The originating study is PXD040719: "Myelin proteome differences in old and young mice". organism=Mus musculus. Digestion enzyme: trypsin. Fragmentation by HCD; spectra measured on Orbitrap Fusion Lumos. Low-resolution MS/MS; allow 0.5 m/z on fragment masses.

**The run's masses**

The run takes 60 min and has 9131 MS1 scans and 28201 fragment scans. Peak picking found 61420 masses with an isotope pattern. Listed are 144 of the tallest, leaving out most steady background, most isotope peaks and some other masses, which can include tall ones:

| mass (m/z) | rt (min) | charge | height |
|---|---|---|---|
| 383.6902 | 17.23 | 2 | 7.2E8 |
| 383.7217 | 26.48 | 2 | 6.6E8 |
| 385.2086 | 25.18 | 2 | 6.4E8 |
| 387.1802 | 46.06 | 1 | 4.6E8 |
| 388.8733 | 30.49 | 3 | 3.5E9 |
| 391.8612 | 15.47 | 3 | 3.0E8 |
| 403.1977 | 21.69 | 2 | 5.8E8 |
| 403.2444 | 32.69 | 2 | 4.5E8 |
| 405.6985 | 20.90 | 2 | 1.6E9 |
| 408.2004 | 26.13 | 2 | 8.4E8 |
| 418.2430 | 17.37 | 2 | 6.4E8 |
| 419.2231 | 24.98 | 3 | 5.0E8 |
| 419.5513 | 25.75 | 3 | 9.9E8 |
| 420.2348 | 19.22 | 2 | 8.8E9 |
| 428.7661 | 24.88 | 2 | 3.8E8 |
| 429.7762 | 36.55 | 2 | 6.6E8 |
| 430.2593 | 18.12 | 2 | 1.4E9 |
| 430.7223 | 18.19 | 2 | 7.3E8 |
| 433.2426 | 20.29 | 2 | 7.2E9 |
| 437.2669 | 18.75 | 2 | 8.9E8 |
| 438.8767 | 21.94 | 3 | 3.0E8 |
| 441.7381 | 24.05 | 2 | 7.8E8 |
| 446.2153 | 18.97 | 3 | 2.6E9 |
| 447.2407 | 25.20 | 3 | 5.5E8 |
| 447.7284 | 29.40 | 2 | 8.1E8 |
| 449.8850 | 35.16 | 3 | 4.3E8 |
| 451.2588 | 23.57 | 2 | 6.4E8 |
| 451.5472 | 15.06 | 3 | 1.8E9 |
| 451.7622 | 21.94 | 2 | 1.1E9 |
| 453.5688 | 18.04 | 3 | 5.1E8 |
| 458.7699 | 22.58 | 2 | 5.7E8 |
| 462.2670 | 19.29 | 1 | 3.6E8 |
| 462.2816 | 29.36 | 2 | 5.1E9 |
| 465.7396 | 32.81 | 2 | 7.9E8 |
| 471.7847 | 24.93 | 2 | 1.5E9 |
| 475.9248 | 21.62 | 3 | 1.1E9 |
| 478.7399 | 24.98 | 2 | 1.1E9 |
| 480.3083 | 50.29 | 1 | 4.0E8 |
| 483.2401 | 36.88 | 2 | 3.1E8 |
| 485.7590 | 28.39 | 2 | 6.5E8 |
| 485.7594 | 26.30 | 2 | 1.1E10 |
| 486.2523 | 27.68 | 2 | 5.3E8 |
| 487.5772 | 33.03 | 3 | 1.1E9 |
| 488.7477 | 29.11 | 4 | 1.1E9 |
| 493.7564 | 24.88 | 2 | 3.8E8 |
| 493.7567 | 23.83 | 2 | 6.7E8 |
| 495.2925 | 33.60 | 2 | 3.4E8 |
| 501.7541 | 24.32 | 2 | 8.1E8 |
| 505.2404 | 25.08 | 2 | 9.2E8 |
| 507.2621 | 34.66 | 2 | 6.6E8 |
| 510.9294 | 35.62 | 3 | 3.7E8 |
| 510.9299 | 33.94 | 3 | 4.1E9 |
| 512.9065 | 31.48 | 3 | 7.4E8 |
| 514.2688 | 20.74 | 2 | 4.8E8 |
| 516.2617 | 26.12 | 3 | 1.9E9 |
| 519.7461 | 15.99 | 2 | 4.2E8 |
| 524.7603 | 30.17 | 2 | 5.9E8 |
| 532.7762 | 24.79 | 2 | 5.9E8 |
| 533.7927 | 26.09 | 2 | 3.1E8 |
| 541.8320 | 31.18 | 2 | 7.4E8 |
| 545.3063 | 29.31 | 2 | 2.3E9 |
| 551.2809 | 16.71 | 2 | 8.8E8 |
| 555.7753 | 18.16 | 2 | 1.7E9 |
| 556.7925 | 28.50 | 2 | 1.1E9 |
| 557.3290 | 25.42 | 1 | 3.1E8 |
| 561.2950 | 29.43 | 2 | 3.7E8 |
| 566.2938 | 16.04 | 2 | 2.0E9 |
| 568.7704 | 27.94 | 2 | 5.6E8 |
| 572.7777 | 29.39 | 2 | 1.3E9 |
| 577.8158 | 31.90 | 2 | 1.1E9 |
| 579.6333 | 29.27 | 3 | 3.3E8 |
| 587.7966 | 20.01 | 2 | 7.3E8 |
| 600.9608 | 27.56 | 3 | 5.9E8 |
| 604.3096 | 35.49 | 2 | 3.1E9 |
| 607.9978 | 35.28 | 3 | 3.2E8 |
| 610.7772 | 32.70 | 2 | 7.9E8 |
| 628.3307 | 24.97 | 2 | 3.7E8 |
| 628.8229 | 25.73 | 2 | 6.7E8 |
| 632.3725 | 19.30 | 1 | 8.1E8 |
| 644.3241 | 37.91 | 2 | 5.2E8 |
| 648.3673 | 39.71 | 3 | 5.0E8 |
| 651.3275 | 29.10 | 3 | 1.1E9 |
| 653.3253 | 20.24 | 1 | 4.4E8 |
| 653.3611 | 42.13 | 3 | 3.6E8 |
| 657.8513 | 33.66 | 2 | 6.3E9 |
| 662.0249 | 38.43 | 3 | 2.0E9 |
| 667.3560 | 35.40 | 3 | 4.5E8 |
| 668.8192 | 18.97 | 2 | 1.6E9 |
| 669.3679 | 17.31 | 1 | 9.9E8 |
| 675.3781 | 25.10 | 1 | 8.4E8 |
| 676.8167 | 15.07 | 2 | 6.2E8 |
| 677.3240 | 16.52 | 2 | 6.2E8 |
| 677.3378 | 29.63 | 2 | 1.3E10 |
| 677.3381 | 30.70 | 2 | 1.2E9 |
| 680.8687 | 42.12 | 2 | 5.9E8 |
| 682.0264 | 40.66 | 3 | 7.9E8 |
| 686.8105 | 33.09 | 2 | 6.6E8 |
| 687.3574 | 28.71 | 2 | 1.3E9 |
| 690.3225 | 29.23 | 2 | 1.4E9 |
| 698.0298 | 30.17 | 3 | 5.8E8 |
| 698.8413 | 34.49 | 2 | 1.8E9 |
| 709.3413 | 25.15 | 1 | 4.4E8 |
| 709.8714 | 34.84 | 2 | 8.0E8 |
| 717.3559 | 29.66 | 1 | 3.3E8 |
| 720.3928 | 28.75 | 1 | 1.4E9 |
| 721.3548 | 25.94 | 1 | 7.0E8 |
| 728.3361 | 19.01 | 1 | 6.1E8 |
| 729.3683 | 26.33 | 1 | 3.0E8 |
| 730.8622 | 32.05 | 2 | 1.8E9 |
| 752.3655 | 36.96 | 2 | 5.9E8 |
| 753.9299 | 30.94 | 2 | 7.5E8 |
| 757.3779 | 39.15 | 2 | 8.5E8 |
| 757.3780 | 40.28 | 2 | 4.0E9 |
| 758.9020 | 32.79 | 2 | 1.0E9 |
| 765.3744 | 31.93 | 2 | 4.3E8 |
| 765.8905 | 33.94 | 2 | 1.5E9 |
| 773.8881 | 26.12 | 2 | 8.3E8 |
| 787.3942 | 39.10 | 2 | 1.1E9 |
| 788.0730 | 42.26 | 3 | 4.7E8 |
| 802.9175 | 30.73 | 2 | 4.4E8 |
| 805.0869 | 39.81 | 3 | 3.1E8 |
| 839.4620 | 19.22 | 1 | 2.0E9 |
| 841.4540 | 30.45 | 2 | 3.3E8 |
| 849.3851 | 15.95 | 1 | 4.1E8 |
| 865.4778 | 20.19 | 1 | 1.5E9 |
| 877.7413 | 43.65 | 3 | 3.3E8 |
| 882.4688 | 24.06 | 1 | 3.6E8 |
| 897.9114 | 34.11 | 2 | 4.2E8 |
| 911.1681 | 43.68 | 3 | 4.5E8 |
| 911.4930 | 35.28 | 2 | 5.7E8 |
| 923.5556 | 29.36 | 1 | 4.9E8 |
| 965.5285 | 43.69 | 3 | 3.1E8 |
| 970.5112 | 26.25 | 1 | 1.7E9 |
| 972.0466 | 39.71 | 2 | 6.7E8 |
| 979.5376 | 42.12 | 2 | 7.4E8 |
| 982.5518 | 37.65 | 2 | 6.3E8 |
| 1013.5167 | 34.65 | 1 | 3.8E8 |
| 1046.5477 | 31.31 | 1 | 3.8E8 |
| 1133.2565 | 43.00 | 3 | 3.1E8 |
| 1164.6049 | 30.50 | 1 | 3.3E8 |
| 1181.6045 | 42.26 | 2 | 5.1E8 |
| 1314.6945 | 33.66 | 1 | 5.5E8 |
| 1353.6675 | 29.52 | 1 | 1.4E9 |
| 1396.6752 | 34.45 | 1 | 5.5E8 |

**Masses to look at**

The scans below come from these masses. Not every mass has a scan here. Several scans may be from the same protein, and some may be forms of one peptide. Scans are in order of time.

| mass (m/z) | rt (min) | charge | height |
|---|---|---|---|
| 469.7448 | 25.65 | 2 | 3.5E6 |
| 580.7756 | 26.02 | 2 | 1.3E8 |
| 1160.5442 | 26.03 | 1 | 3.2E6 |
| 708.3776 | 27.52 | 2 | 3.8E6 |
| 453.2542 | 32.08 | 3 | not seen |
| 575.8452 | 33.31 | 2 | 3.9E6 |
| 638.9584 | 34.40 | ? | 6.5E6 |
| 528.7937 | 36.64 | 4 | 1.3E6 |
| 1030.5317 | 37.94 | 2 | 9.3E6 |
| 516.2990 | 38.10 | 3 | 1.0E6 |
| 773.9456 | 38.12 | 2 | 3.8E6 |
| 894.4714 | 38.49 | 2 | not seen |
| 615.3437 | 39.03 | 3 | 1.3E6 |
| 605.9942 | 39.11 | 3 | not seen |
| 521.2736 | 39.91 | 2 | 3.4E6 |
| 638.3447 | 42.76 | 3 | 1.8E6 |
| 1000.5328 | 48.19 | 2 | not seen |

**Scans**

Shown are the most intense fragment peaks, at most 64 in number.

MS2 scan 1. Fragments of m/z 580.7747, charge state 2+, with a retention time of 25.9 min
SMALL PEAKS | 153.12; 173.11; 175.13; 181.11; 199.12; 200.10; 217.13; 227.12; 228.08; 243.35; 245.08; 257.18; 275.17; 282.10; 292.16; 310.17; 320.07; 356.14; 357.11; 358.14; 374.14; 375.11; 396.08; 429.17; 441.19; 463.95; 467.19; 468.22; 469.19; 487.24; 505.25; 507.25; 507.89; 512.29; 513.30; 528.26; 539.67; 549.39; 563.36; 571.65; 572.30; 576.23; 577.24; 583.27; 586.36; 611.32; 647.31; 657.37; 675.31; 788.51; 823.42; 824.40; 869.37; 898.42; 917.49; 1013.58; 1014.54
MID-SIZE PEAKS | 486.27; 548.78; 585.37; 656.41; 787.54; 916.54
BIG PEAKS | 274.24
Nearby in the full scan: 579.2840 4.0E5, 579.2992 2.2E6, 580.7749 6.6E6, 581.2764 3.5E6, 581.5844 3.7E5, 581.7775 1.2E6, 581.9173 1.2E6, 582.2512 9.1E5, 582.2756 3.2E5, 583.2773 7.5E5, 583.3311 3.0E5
Top candidate: M[Oxidation]PEMAVPDVR
ID confidence: near certain
From: Periaxin (Prx, O55103)
Annotated peaks:
y1: 175.13
y2: 274.24
y4: 486.27
y5: 585.37
y6: 656.41
y7: 787.54
y8: 916.54
y9: 1013.58
y9^2: 507.25
b2: 245.08
b3: 374.14
b4: 505.25
b5: 576.23
b6: 675.31
y2-NH3: 257.18
y4-NH3: 469.19
y8-H2O: 898.42
b2-H2O: 227.12
b3-H2O: 356.14
b8-H2O: 869.37
a2: 217.13
a6: 647.31
b3 iso1: 375.11
b5 iso1: 577.24
y5 iso1: 586.36
y7 iso1: 788.51
y8 iso1: 917.49
y9 iso1: 1014.54

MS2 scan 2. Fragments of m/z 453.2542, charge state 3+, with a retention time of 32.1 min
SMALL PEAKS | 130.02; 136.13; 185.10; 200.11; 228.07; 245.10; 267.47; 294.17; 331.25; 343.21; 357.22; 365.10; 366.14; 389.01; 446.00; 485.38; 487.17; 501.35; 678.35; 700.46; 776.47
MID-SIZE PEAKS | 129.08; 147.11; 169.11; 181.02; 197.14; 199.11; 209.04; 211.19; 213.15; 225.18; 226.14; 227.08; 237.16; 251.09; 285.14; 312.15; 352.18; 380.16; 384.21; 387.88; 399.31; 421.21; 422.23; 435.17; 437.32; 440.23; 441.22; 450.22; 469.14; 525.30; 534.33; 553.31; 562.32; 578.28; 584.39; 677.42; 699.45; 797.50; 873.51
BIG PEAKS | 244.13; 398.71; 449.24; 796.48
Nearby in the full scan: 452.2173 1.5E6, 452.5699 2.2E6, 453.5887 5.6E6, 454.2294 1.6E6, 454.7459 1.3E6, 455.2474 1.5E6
Top candidate: PDVHLPDVQLPK
ID confidence: near certain
From: Periaxin (Prx, O55103)
Annotated peaks:
y1: 147.11
y2: 244.13
y3: 357.22
y4: 485.38
y5: 584.39
y6: 699.45
y7: 796.48
y7^2: 398.71
b2: 213.15
b3: 312.15
b4: 449.24
b4^2: 225.18
b5: 562.32
b7^2: 387.88
b8: 873.51
b8^2: 437.32
b9^2: 501.35
y1-H2O: 129.08
y2-H2O: 226.14
b3-H2O: 294.17
a2: 185.10
a5: 534.33
y11^3 or a4: 421.21
b4 iso1: 450.22
y6 iso1: 700.46
y7 iso1: 797.50

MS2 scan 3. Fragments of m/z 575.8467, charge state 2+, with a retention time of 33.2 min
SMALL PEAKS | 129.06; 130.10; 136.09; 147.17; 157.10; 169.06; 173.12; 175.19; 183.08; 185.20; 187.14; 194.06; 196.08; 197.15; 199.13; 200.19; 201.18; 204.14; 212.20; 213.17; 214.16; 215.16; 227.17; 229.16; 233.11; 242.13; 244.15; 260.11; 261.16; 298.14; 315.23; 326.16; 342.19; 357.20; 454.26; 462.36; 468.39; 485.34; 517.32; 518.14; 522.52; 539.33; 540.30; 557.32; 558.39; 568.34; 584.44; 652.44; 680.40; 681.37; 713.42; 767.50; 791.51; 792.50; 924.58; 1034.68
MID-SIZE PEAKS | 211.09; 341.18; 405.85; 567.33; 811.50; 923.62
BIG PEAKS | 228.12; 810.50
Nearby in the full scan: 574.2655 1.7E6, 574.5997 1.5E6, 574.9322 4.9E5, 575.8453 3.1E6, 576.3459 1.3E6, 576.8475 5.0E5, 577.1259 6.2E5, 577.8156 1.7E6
Top candidate: VQLPEVQLPK
ID confidence: near certain
From: Periaxin (Prx, O55103)
Annotated peaks:
y1: 147.17
y2: 244.15
y3: 357.20
y4: 485.34
y5: 584.44
y6: 713.42
y7: 810.50
y7^2: 405.85
y8: 923.62
b2: 228.12
b3: 341.18
y1-H2O: 129.06
y2-NH3: 227.17
y9-NH3: 1034.68
b2-NH3: 211.09
a2: 200.19
a5: 539.33
y7 iso1: 811.50
y8 iso1: 924.58

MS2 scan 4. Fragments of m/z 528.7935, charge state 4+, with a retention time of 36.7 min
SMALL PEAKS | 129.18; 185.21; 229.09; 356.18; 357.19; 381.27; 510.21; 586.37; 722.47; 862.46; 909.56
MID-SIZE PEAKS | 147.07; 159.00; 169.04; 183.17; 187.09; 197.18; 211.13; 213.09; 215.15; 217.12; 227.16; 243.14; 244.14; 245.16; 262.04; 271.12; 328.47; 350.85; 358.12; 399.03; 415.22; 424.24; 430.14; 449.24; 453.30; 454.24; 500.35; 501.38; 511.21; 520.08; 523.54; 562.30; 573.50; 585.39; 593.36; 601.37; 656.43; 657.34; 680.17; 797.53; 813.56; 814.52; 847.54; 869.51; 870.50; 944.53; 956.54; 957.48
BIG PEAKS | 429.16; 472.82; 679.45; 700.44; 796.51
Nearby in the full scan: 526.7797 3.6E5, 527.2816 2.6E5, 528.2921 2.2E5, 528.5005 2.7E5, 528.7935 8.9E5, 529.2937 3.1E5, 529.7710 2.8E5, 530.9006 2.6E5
Compared with scan 2, this peptide measures about 754.40 Da heavier. Shared peaks include scan 2's y1, y3, y7 and y7^2.
Top candidate: KVPEMAVPDVHLPDVQLPK
ID confidence: near certain
From: Periaxin (Prx, O55103)
Annotated peaks:
y1: 147.07
y3: 357.19
y7: 796.51
y7^2: 399.03
y8: 909.56
y10^2: 573.50
y12^2: 679.45
y12^3: 453.30
b5: 585.39
b6: 656.43
y1-H2O: 129.18
y2-NH3: 227.16
b2-NH3: 211.13
b11-H2O^2: 593.36
b6 iso1: 657.34
y7 iso1: 797.53

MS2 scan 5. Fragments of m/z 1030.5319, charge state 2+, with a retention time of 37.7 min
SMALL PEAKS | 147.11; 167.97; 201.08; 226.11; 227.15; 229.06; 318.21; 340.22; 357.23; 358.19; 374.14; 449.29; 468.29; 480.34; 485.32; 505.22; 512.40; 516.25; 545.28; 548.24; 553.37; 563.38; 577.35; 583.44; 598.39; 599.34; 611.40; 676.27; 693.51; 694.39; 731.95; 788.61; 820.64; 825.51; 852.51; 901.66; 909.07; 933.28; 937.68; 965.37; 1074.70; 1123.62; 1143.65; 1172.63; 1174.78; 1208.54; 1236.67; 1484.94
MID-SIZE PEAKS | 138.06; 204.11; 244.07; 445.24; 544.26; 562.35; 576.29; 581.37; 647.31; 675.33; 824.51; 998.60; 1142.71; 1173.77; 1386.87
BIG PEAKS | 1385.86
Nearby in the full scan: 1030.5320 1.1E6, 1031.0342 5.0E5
Top candidate: MPEM[Oxidation]AVPDVHLPELQLPK
ID confidence: near certain
From: Periaxin (Prx, O55103)
Annotated peaks:
y1: 147.11
y2: 244.07
y3: 357.23
y4: 485.32
y5: 598.39
y7: 824.51
y8: 937.68
y9: 1074.70
y10: 1173.77
y12: 1385.86
y12^2: 693.51
y13: 1484.94
b2: 229.06
b3: 358.19
b4: 505.22
b5: 576.29
b6: 675.33
b10: 1123.62
b10^2: 562.35
b11: 1236.67
b13^2: 731.95
b14^2: 788.61
b16^2: 909.07
y2-H2O: 226.11
y2-NH3: 227.15
y4-NH3: 468.29
y5-NH3: 581.37
b3-H2O: 340.22
a2: 201.08
a5: 548.24
a6: 647.31
b5 iso1: 577.35
b6 iso1: 676.27
y7 iso1: 825.51
y10 iso1: 1174.78
y12 iso1: 1386.87

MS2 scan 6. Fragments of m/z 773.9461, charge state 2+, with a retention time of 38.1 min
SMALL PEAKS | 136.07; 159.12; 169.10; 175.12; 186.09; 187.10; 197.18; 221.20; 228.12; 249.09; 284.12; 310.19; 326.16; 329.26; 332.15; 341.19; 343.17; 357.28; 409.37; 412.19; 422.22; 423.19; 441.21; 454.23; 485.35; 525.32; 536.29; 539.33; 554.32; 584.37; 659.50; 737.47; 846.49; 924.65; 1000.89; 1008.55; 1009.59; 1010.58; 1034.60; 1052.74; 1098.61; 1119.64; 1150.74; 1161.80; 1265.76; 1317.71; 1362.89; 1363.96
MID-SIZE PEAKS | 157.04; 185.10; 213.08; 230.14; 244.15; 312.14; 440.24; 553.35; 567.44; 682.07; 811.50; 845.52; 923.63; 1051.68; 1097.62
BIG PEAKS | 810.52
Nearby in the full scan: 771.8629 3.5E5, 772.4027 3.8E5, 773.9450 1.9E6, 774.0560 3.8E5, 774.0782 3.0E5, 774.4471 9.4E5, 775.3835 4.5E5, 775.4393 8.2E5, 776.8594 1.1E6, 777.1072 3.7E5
Compared with scan 3, this peptide measures about 396.20 Da heavier. Recurring here: that scan's y2, y3, y4, y5, y7 and y8. Shifted by that mass: scan 3's b3 to 737.47 (b7 here).
Top candidate: AIPDVQLPEVQLPK
ID confidence: near certain
From: Periaxin (Prx, O55103)
Annotated peaks:
y2: 244.15
y3: 357.28
y4: 485.35
y5: 584.37
y7: 810.52
y8: 923.63
y9: 1051.68
y10: 1150.74
y11: 1265.76
y12: 1362.89
y12^2: 682.07
b2: 185.10
b7: 737.47
y5-NH3: 567.44
a2: 157.04
y9-NH3 or a10: 1034.60
y7 iso1: 811.50
y8 iso1: 924.65
y9 iso1: 1052.74
y12 iso1: 1363.96

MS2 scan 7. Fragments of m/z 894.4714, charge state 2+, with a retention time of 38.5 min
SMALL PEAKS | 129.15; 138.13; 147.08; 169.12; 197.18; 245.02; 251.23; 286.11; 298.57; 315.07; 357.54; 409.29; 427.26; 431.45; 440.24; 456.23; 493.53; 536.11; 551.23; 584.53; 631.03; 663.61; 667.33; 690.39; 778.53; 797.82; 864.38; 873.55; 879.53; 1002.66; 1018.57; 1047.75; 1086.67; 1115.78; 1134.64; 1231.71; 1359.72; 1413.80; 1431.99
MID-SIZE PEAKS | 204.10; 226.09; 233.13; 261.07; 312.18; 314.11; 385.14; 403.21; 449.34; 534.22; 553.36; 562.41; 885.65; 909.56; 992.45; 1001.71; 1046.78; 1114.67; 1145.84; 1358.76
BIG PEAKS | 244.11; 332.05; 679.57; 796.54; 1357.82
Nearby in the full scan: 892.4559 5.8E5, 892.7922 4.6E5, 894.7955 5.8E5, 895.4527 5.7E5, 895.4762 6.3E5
Relative to scan 4, the neutral mass is about 324.22 Da lighter. Shared peaks include that scan's y1, y7, y8 and y12^2. Shifted by that mass: that scan's b5 to 261.07 (b2 here), b6 to 332.05 (b3 here).
Top candidate: EMAVPDVHLPDVQLPK
ID confidence: near certain
From: Periaxin (Prx, O55103)
Annotated peaks:
y1: 147.08
y2: 244.11
y5: 584.53
y7: 796.54
y8: 909.56
y9: 1046.78
y10: 1145.84
y11^2: 631.03
y12: 1357.82
y12^2: 679.57
b2: 261.07
b3: 332.05
b8: 879.53
b8^2: 440.24
b9: 992.45
y1-H2O: 129.15
y2-H2O: 226.09
y7-H2O: 778.53
b3-H2O: 314.11
b13-H2O: 1413.80
a2: 233.13
a4: 403.21
b4 or b8-H2O^2: 431.45
precursor-H2O^2: 885.65
y9 iso1: 1047.75
y12 iso1: 1358.76

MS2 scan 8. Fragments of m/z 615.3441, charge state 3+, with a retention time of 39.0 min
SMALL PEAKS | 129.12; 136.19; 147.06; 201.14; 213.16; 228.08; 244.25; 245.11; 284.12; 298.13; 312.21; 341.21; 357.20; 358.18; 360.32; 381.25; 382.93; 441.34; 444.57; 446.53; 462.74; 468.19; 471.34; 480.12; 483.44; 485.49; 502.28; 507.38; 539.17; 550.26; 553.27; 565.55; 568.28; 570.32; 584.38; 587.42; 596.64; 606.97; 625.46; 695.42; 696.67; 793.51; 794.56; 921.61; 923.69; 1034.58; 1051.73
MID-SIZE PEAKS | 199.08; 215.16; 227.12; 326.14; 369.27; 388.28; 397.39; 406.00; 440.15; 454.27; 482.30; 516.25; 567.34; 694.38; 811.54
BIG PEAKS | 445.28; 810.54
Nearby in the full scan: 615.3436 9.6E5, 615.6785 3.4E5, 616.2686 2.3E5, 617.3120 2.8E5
Against scan 6, this peptide measures about 297.13 Da heavier. Shared peaks include scan 6's y2, y4, y5, y7, y8 and y9. Moved by the same mass: that scan's b2 to 482.30 (b5 here), b7 to 1034.58 (b10 here).
Top candidate: PEAAIPDVQLPEVQLPK
ID confidence: near certain
From: Periaxin (Prx, O55103)
Annotated peaks:
y1: 147.06
y2: 244.25
y4: 485.49
y5: 584.38
y7: 810.54
y7^2: 406.00
y8: 923.69
y9: 1051.73
b2: 227.12
b3: 298.13
b4: 369.27
b5: 482.30
b7: 694.38
b8: 793.51
b8^2: 397.39
b9: 921.61
b10: 1034.58
y1-H2O: 129.12
b8-H2O^2: 388.28
a2: 199.08
a4: 341.21
b5 iso1: 483.44
y7 iso1: 811.54

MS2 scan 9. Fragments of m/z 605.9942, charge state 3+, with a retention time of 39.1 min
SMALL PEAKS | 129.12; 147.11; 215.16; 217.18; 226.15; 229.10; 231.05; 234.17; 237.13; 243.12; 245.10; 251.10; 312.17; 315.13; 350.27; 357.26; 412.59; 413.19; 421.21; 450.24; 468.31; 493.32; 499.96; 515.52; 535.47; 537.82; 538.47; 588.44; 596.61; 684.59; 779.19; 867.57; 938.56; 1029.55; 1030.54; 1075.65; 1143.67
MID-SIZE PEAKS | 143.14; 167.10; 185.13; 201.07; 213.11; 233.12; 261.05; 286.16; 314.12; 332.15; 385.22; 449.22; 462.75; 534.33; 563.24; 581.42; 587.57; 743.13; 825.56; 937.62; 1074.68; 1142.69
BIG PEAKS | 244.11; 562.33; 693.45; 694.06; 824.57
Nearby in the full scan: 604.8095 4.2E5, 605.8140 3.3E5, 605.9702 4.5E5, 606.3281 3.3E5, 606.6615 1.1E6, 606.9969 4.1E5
Relative to scan 5, the neutral mass is about 244.09 Da lighter. Recurring here: scan 5's y1, y2, y3, y7, y8, y9 and y12^2. Moved by the same mass: that scan's b4 to 261.05 (b2 here), b5 to 332.15 (b3 here).
Top candidate: EMAVPDVHLPELQLPK
ID confidence: near certain
From: Periaxin (Prx, O55103)
Annotated peaks:
y1: 147.11
y2: 244.11
y3: 357.26
y7: 824.57
y8: 937.62
y9: 1074.68
y9^2: 537.82
y10^2: 587.57
y12^2: 693.45
y12^3: 462.75
y13^2: 743.13
b2: 261.05
b3: 332.15
y1-H2O: 129.12
y2-H2O: 226.15
y4-NH3: 468.31
y5-NH3: 581.42
y12-H2O^2: 684.59
b3-H2O: 314.12
a2: 233.12
b2-H2O or y4^2: 243.12
b4-H2O or y7^2: 413.19
y7 iso1: 825.56
y8 iso1: 938.56
y9 iso1: 1075.65

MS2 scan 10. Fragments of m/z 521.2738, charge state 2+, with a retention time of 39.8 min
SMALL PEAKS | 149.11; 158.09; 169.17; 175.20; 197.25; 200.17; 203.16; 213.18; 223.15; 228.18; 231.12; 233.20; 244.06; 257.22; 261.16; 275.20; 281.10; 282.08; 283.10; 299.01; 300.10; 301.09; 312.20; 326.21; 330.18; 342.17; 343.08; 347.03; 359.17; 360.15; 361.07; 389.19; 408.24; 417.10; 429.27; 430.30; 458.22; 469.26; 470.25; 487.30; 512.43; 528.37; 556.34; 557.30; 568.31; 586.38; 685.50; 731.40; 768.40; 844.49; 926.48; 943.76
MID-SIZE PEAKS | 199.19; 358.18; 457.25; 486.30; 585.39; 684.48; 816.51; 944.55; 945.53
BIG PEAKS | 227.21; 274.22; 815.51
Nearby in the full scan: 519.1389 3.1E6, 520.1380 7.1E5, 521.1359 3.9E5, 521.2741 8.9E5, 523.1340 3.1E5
Top candidate: PEMVVPDVR
ID confidence: near certain
From: Periaxin (Prx, O55103)
Annotated peaks:
y1: 175.20
y2: 274.22
y4: 486.30
y5: 585.39
y6: 684.48
y7: 815.51
y8: 944.55
b2: 227.21
b3: 358.18
b4: 457.25
b5: 556.34
b7: 768.40
y2-NH3: 257.22
y4-NH3: 469.26
y8-H2O: 926.48
a2: 199.19
a3: 330.18
a4: 429.27
a5: 528.37
precursor-H2O^2: 512.43
b3 iso1: 359.17
b4 iso1: 458.22
y4-NH3 iso1: 470.25
y4 iso1: 487.30
b5 iso1: 557.30
y5 iso1: 586.38
y6 iso1: 685.50
y7 iso1: 816.51
y8 iso1: 945.53

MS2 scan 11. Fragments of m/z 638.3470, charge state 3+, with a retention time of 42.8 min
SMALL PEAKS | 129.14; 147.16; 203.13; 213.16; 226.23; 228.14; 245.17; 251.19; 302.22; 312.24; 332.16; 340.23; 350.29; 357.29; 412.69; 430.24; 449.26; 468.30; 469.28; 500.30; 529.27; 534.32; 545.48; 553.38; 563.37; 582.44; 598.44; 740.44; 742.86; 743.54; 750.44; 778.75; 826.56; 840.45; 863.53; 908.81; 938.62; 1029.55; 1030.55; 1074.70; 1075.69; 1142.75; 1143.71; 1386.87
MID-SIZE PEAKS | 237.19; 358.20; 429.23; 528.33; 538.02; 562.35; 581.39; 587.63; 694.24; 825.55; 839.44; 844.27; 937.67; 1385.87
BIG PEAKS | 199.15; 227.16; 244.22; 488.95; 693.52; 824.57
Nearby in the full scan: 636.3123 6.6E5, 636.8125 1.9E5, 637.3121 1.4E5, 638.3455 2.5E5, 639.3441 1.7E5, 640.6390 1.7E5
Relative to scan 9, this peptide measures about 97.06 Da heavier. Shared peaks include scan 9's y3, y7, y8, y9, y9^2, y10^2, y12^2 and y13^2. Shifted by that mass: scan 9's b2 to 358.20 (b3 here), b3 to 429.23 (b4 here).
Top candidate: PEMAVPDVHLPELQLPK
ID confidence: near certain
From: Periaxin (Prx, O55103)
Annotated peaks:
y1: 147.16
y2: 244.22
y3: 357.29
y5: 598.44
y7: 824.57
y7^2: 412.69
y8: 937.67
y9: 1074.70
y9^2: 538.02
y10^2: 587.63
y12: 1385.87
y12^2: 693.52
y13^2: 742.86
y14^2: 778.75
y15^2: 844.27
y16^2: 908.81
b2: 227.16
b3: 358.20
b4: 429.23
b5: 528.33
b7: 740.44
b8: 839.44
b9^2: 488.95
b10^2: 545.48
y1-H2O: 129.14
y2-H2O: 226.23
y4-NH3: 468.30
y5-NH3: 581.39
a2: 199.15
a5: 500.30
b3-H2O or y3-NH3: 340.23
b4 iso1: 430.24
b5 iso1: 529.27
y5-NH3 iso1: 582.44
y7 iso1: 825.55
b8 iso1: 840.45
y8 iso1: 938.62
y9 iso1: 1075.69
y12 iso1: 1386.87

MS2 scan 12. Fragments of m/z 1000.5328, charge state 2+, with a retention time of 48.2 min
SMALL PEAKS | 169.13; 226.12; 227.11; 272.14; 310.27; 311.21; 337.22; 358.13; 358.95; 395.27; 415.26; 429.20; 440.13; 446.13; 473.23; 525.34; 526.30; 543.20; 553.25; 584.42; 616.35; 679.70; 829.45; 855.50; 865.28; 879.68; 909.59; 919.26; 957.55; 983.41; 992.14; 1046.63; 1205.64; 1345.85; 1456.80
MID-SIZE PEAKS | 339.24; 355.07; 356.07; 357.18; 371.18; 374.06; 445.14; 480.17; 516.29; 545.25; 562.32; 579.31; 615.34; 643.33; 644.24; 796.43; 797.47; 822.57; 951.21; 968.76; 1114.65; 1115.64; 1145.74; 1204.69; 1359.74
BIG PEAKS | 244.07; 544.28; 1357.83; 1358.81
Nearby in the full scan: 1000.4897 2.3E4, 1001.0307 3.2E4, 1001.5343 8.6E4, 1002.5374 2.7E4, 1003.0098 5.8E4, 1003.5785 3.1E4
Compared with scan 4, this peptide measures about 112.09 Da lighter. Recurring here: scan 4's y3, y7, y8 and y12^2. Shifted by that mass: that scan's b5 to 473.23 (b4 here), b6 to 544.28 (b5 here).
Top candidate: VPEM[Oxidation]AVPDVHLPDVQLPK
ID confidence: near certain
From: Periaxin (Prx, O55103)
Annotated peaks:
y2: 244.07
y3: 357.18
y5: 584.42
y7: 796.43
y8: 909.59
y9: 1046.63
y10: 1145.74
y12: 1357.83
y12^2: 679.70
y13: 1456.80
y17^2: 951.21
b4: 473.23
b5: 544.28
b6: 643.33
b8: 855.50
b11: 1204.69
b15^2: 822.57
y2-H2O: 226.12
y2-NH3: 227.11
y3-H2O: 339.24
b5-H2O: 526.30
a2: 169.13
a4: 445.14
a5: 516.29
a6: 615.34
b5 iso1: 545.25
b6 iso1: 644.24
y7 iso1: 797.47
b11 iso1: 1205.64
y12 iso1: 1358.81

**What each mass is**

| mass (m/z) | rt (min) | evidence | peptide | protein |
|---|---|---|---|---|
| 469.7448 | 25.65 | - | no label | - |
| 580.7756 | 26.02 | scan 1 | M[Oxidation]PEMAVPDVR | Prx |
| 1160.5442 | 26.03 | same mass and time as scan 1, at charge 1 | M[Oxidation]PEMAVPDVR | Prx |
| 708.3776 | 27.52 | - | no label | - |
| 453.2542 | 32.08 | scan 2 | PDVHLPDVQLPK | Prx |
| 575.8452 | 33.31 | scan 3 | VQLPEVQLPK | Prx |
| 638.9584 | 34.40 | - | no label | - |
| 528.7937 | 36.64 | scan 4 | KVPEMAVPDVHLPDVQLPK | Prx |
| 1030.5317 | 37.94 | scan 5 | MPEM[Oxidation]AVPDVHLPELQLPK | Prx |
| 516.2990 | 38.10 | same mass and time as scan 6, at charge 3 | AIPDVQLPEVQLPK | Prx |
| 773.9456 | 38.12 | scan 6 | AIPDVQLPEVQLPK | Prx |
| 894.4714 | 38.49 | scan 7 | EMAVPDVHLPDVQLPK | Prx |
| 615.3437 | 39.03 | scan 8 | PEAAIPDVQLPEVQLPK | Prx |
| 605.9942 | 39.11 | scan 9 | EMAVPDVHLPELQLPK | Prx |
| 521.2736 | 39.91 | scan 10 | PEMVVPDVR | Prx |
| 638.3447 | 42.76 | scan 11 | PEMAVPDVHLPELQLPK | Prx |
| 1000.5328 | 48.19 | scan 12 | VPEM[Oxidation]AVPDVHLPDVQLPK | Prx |

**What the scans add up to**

- Scans 1, 2, 3, 4, 5, 6, 7, 8, 9, 10, 11 and 12: 12 peptides of Periaxin (Prx, O55103). These scans cover residues 457-473, 483-491, 515-530, 538-556, 596-613 and 622-631 of its 1391 residues.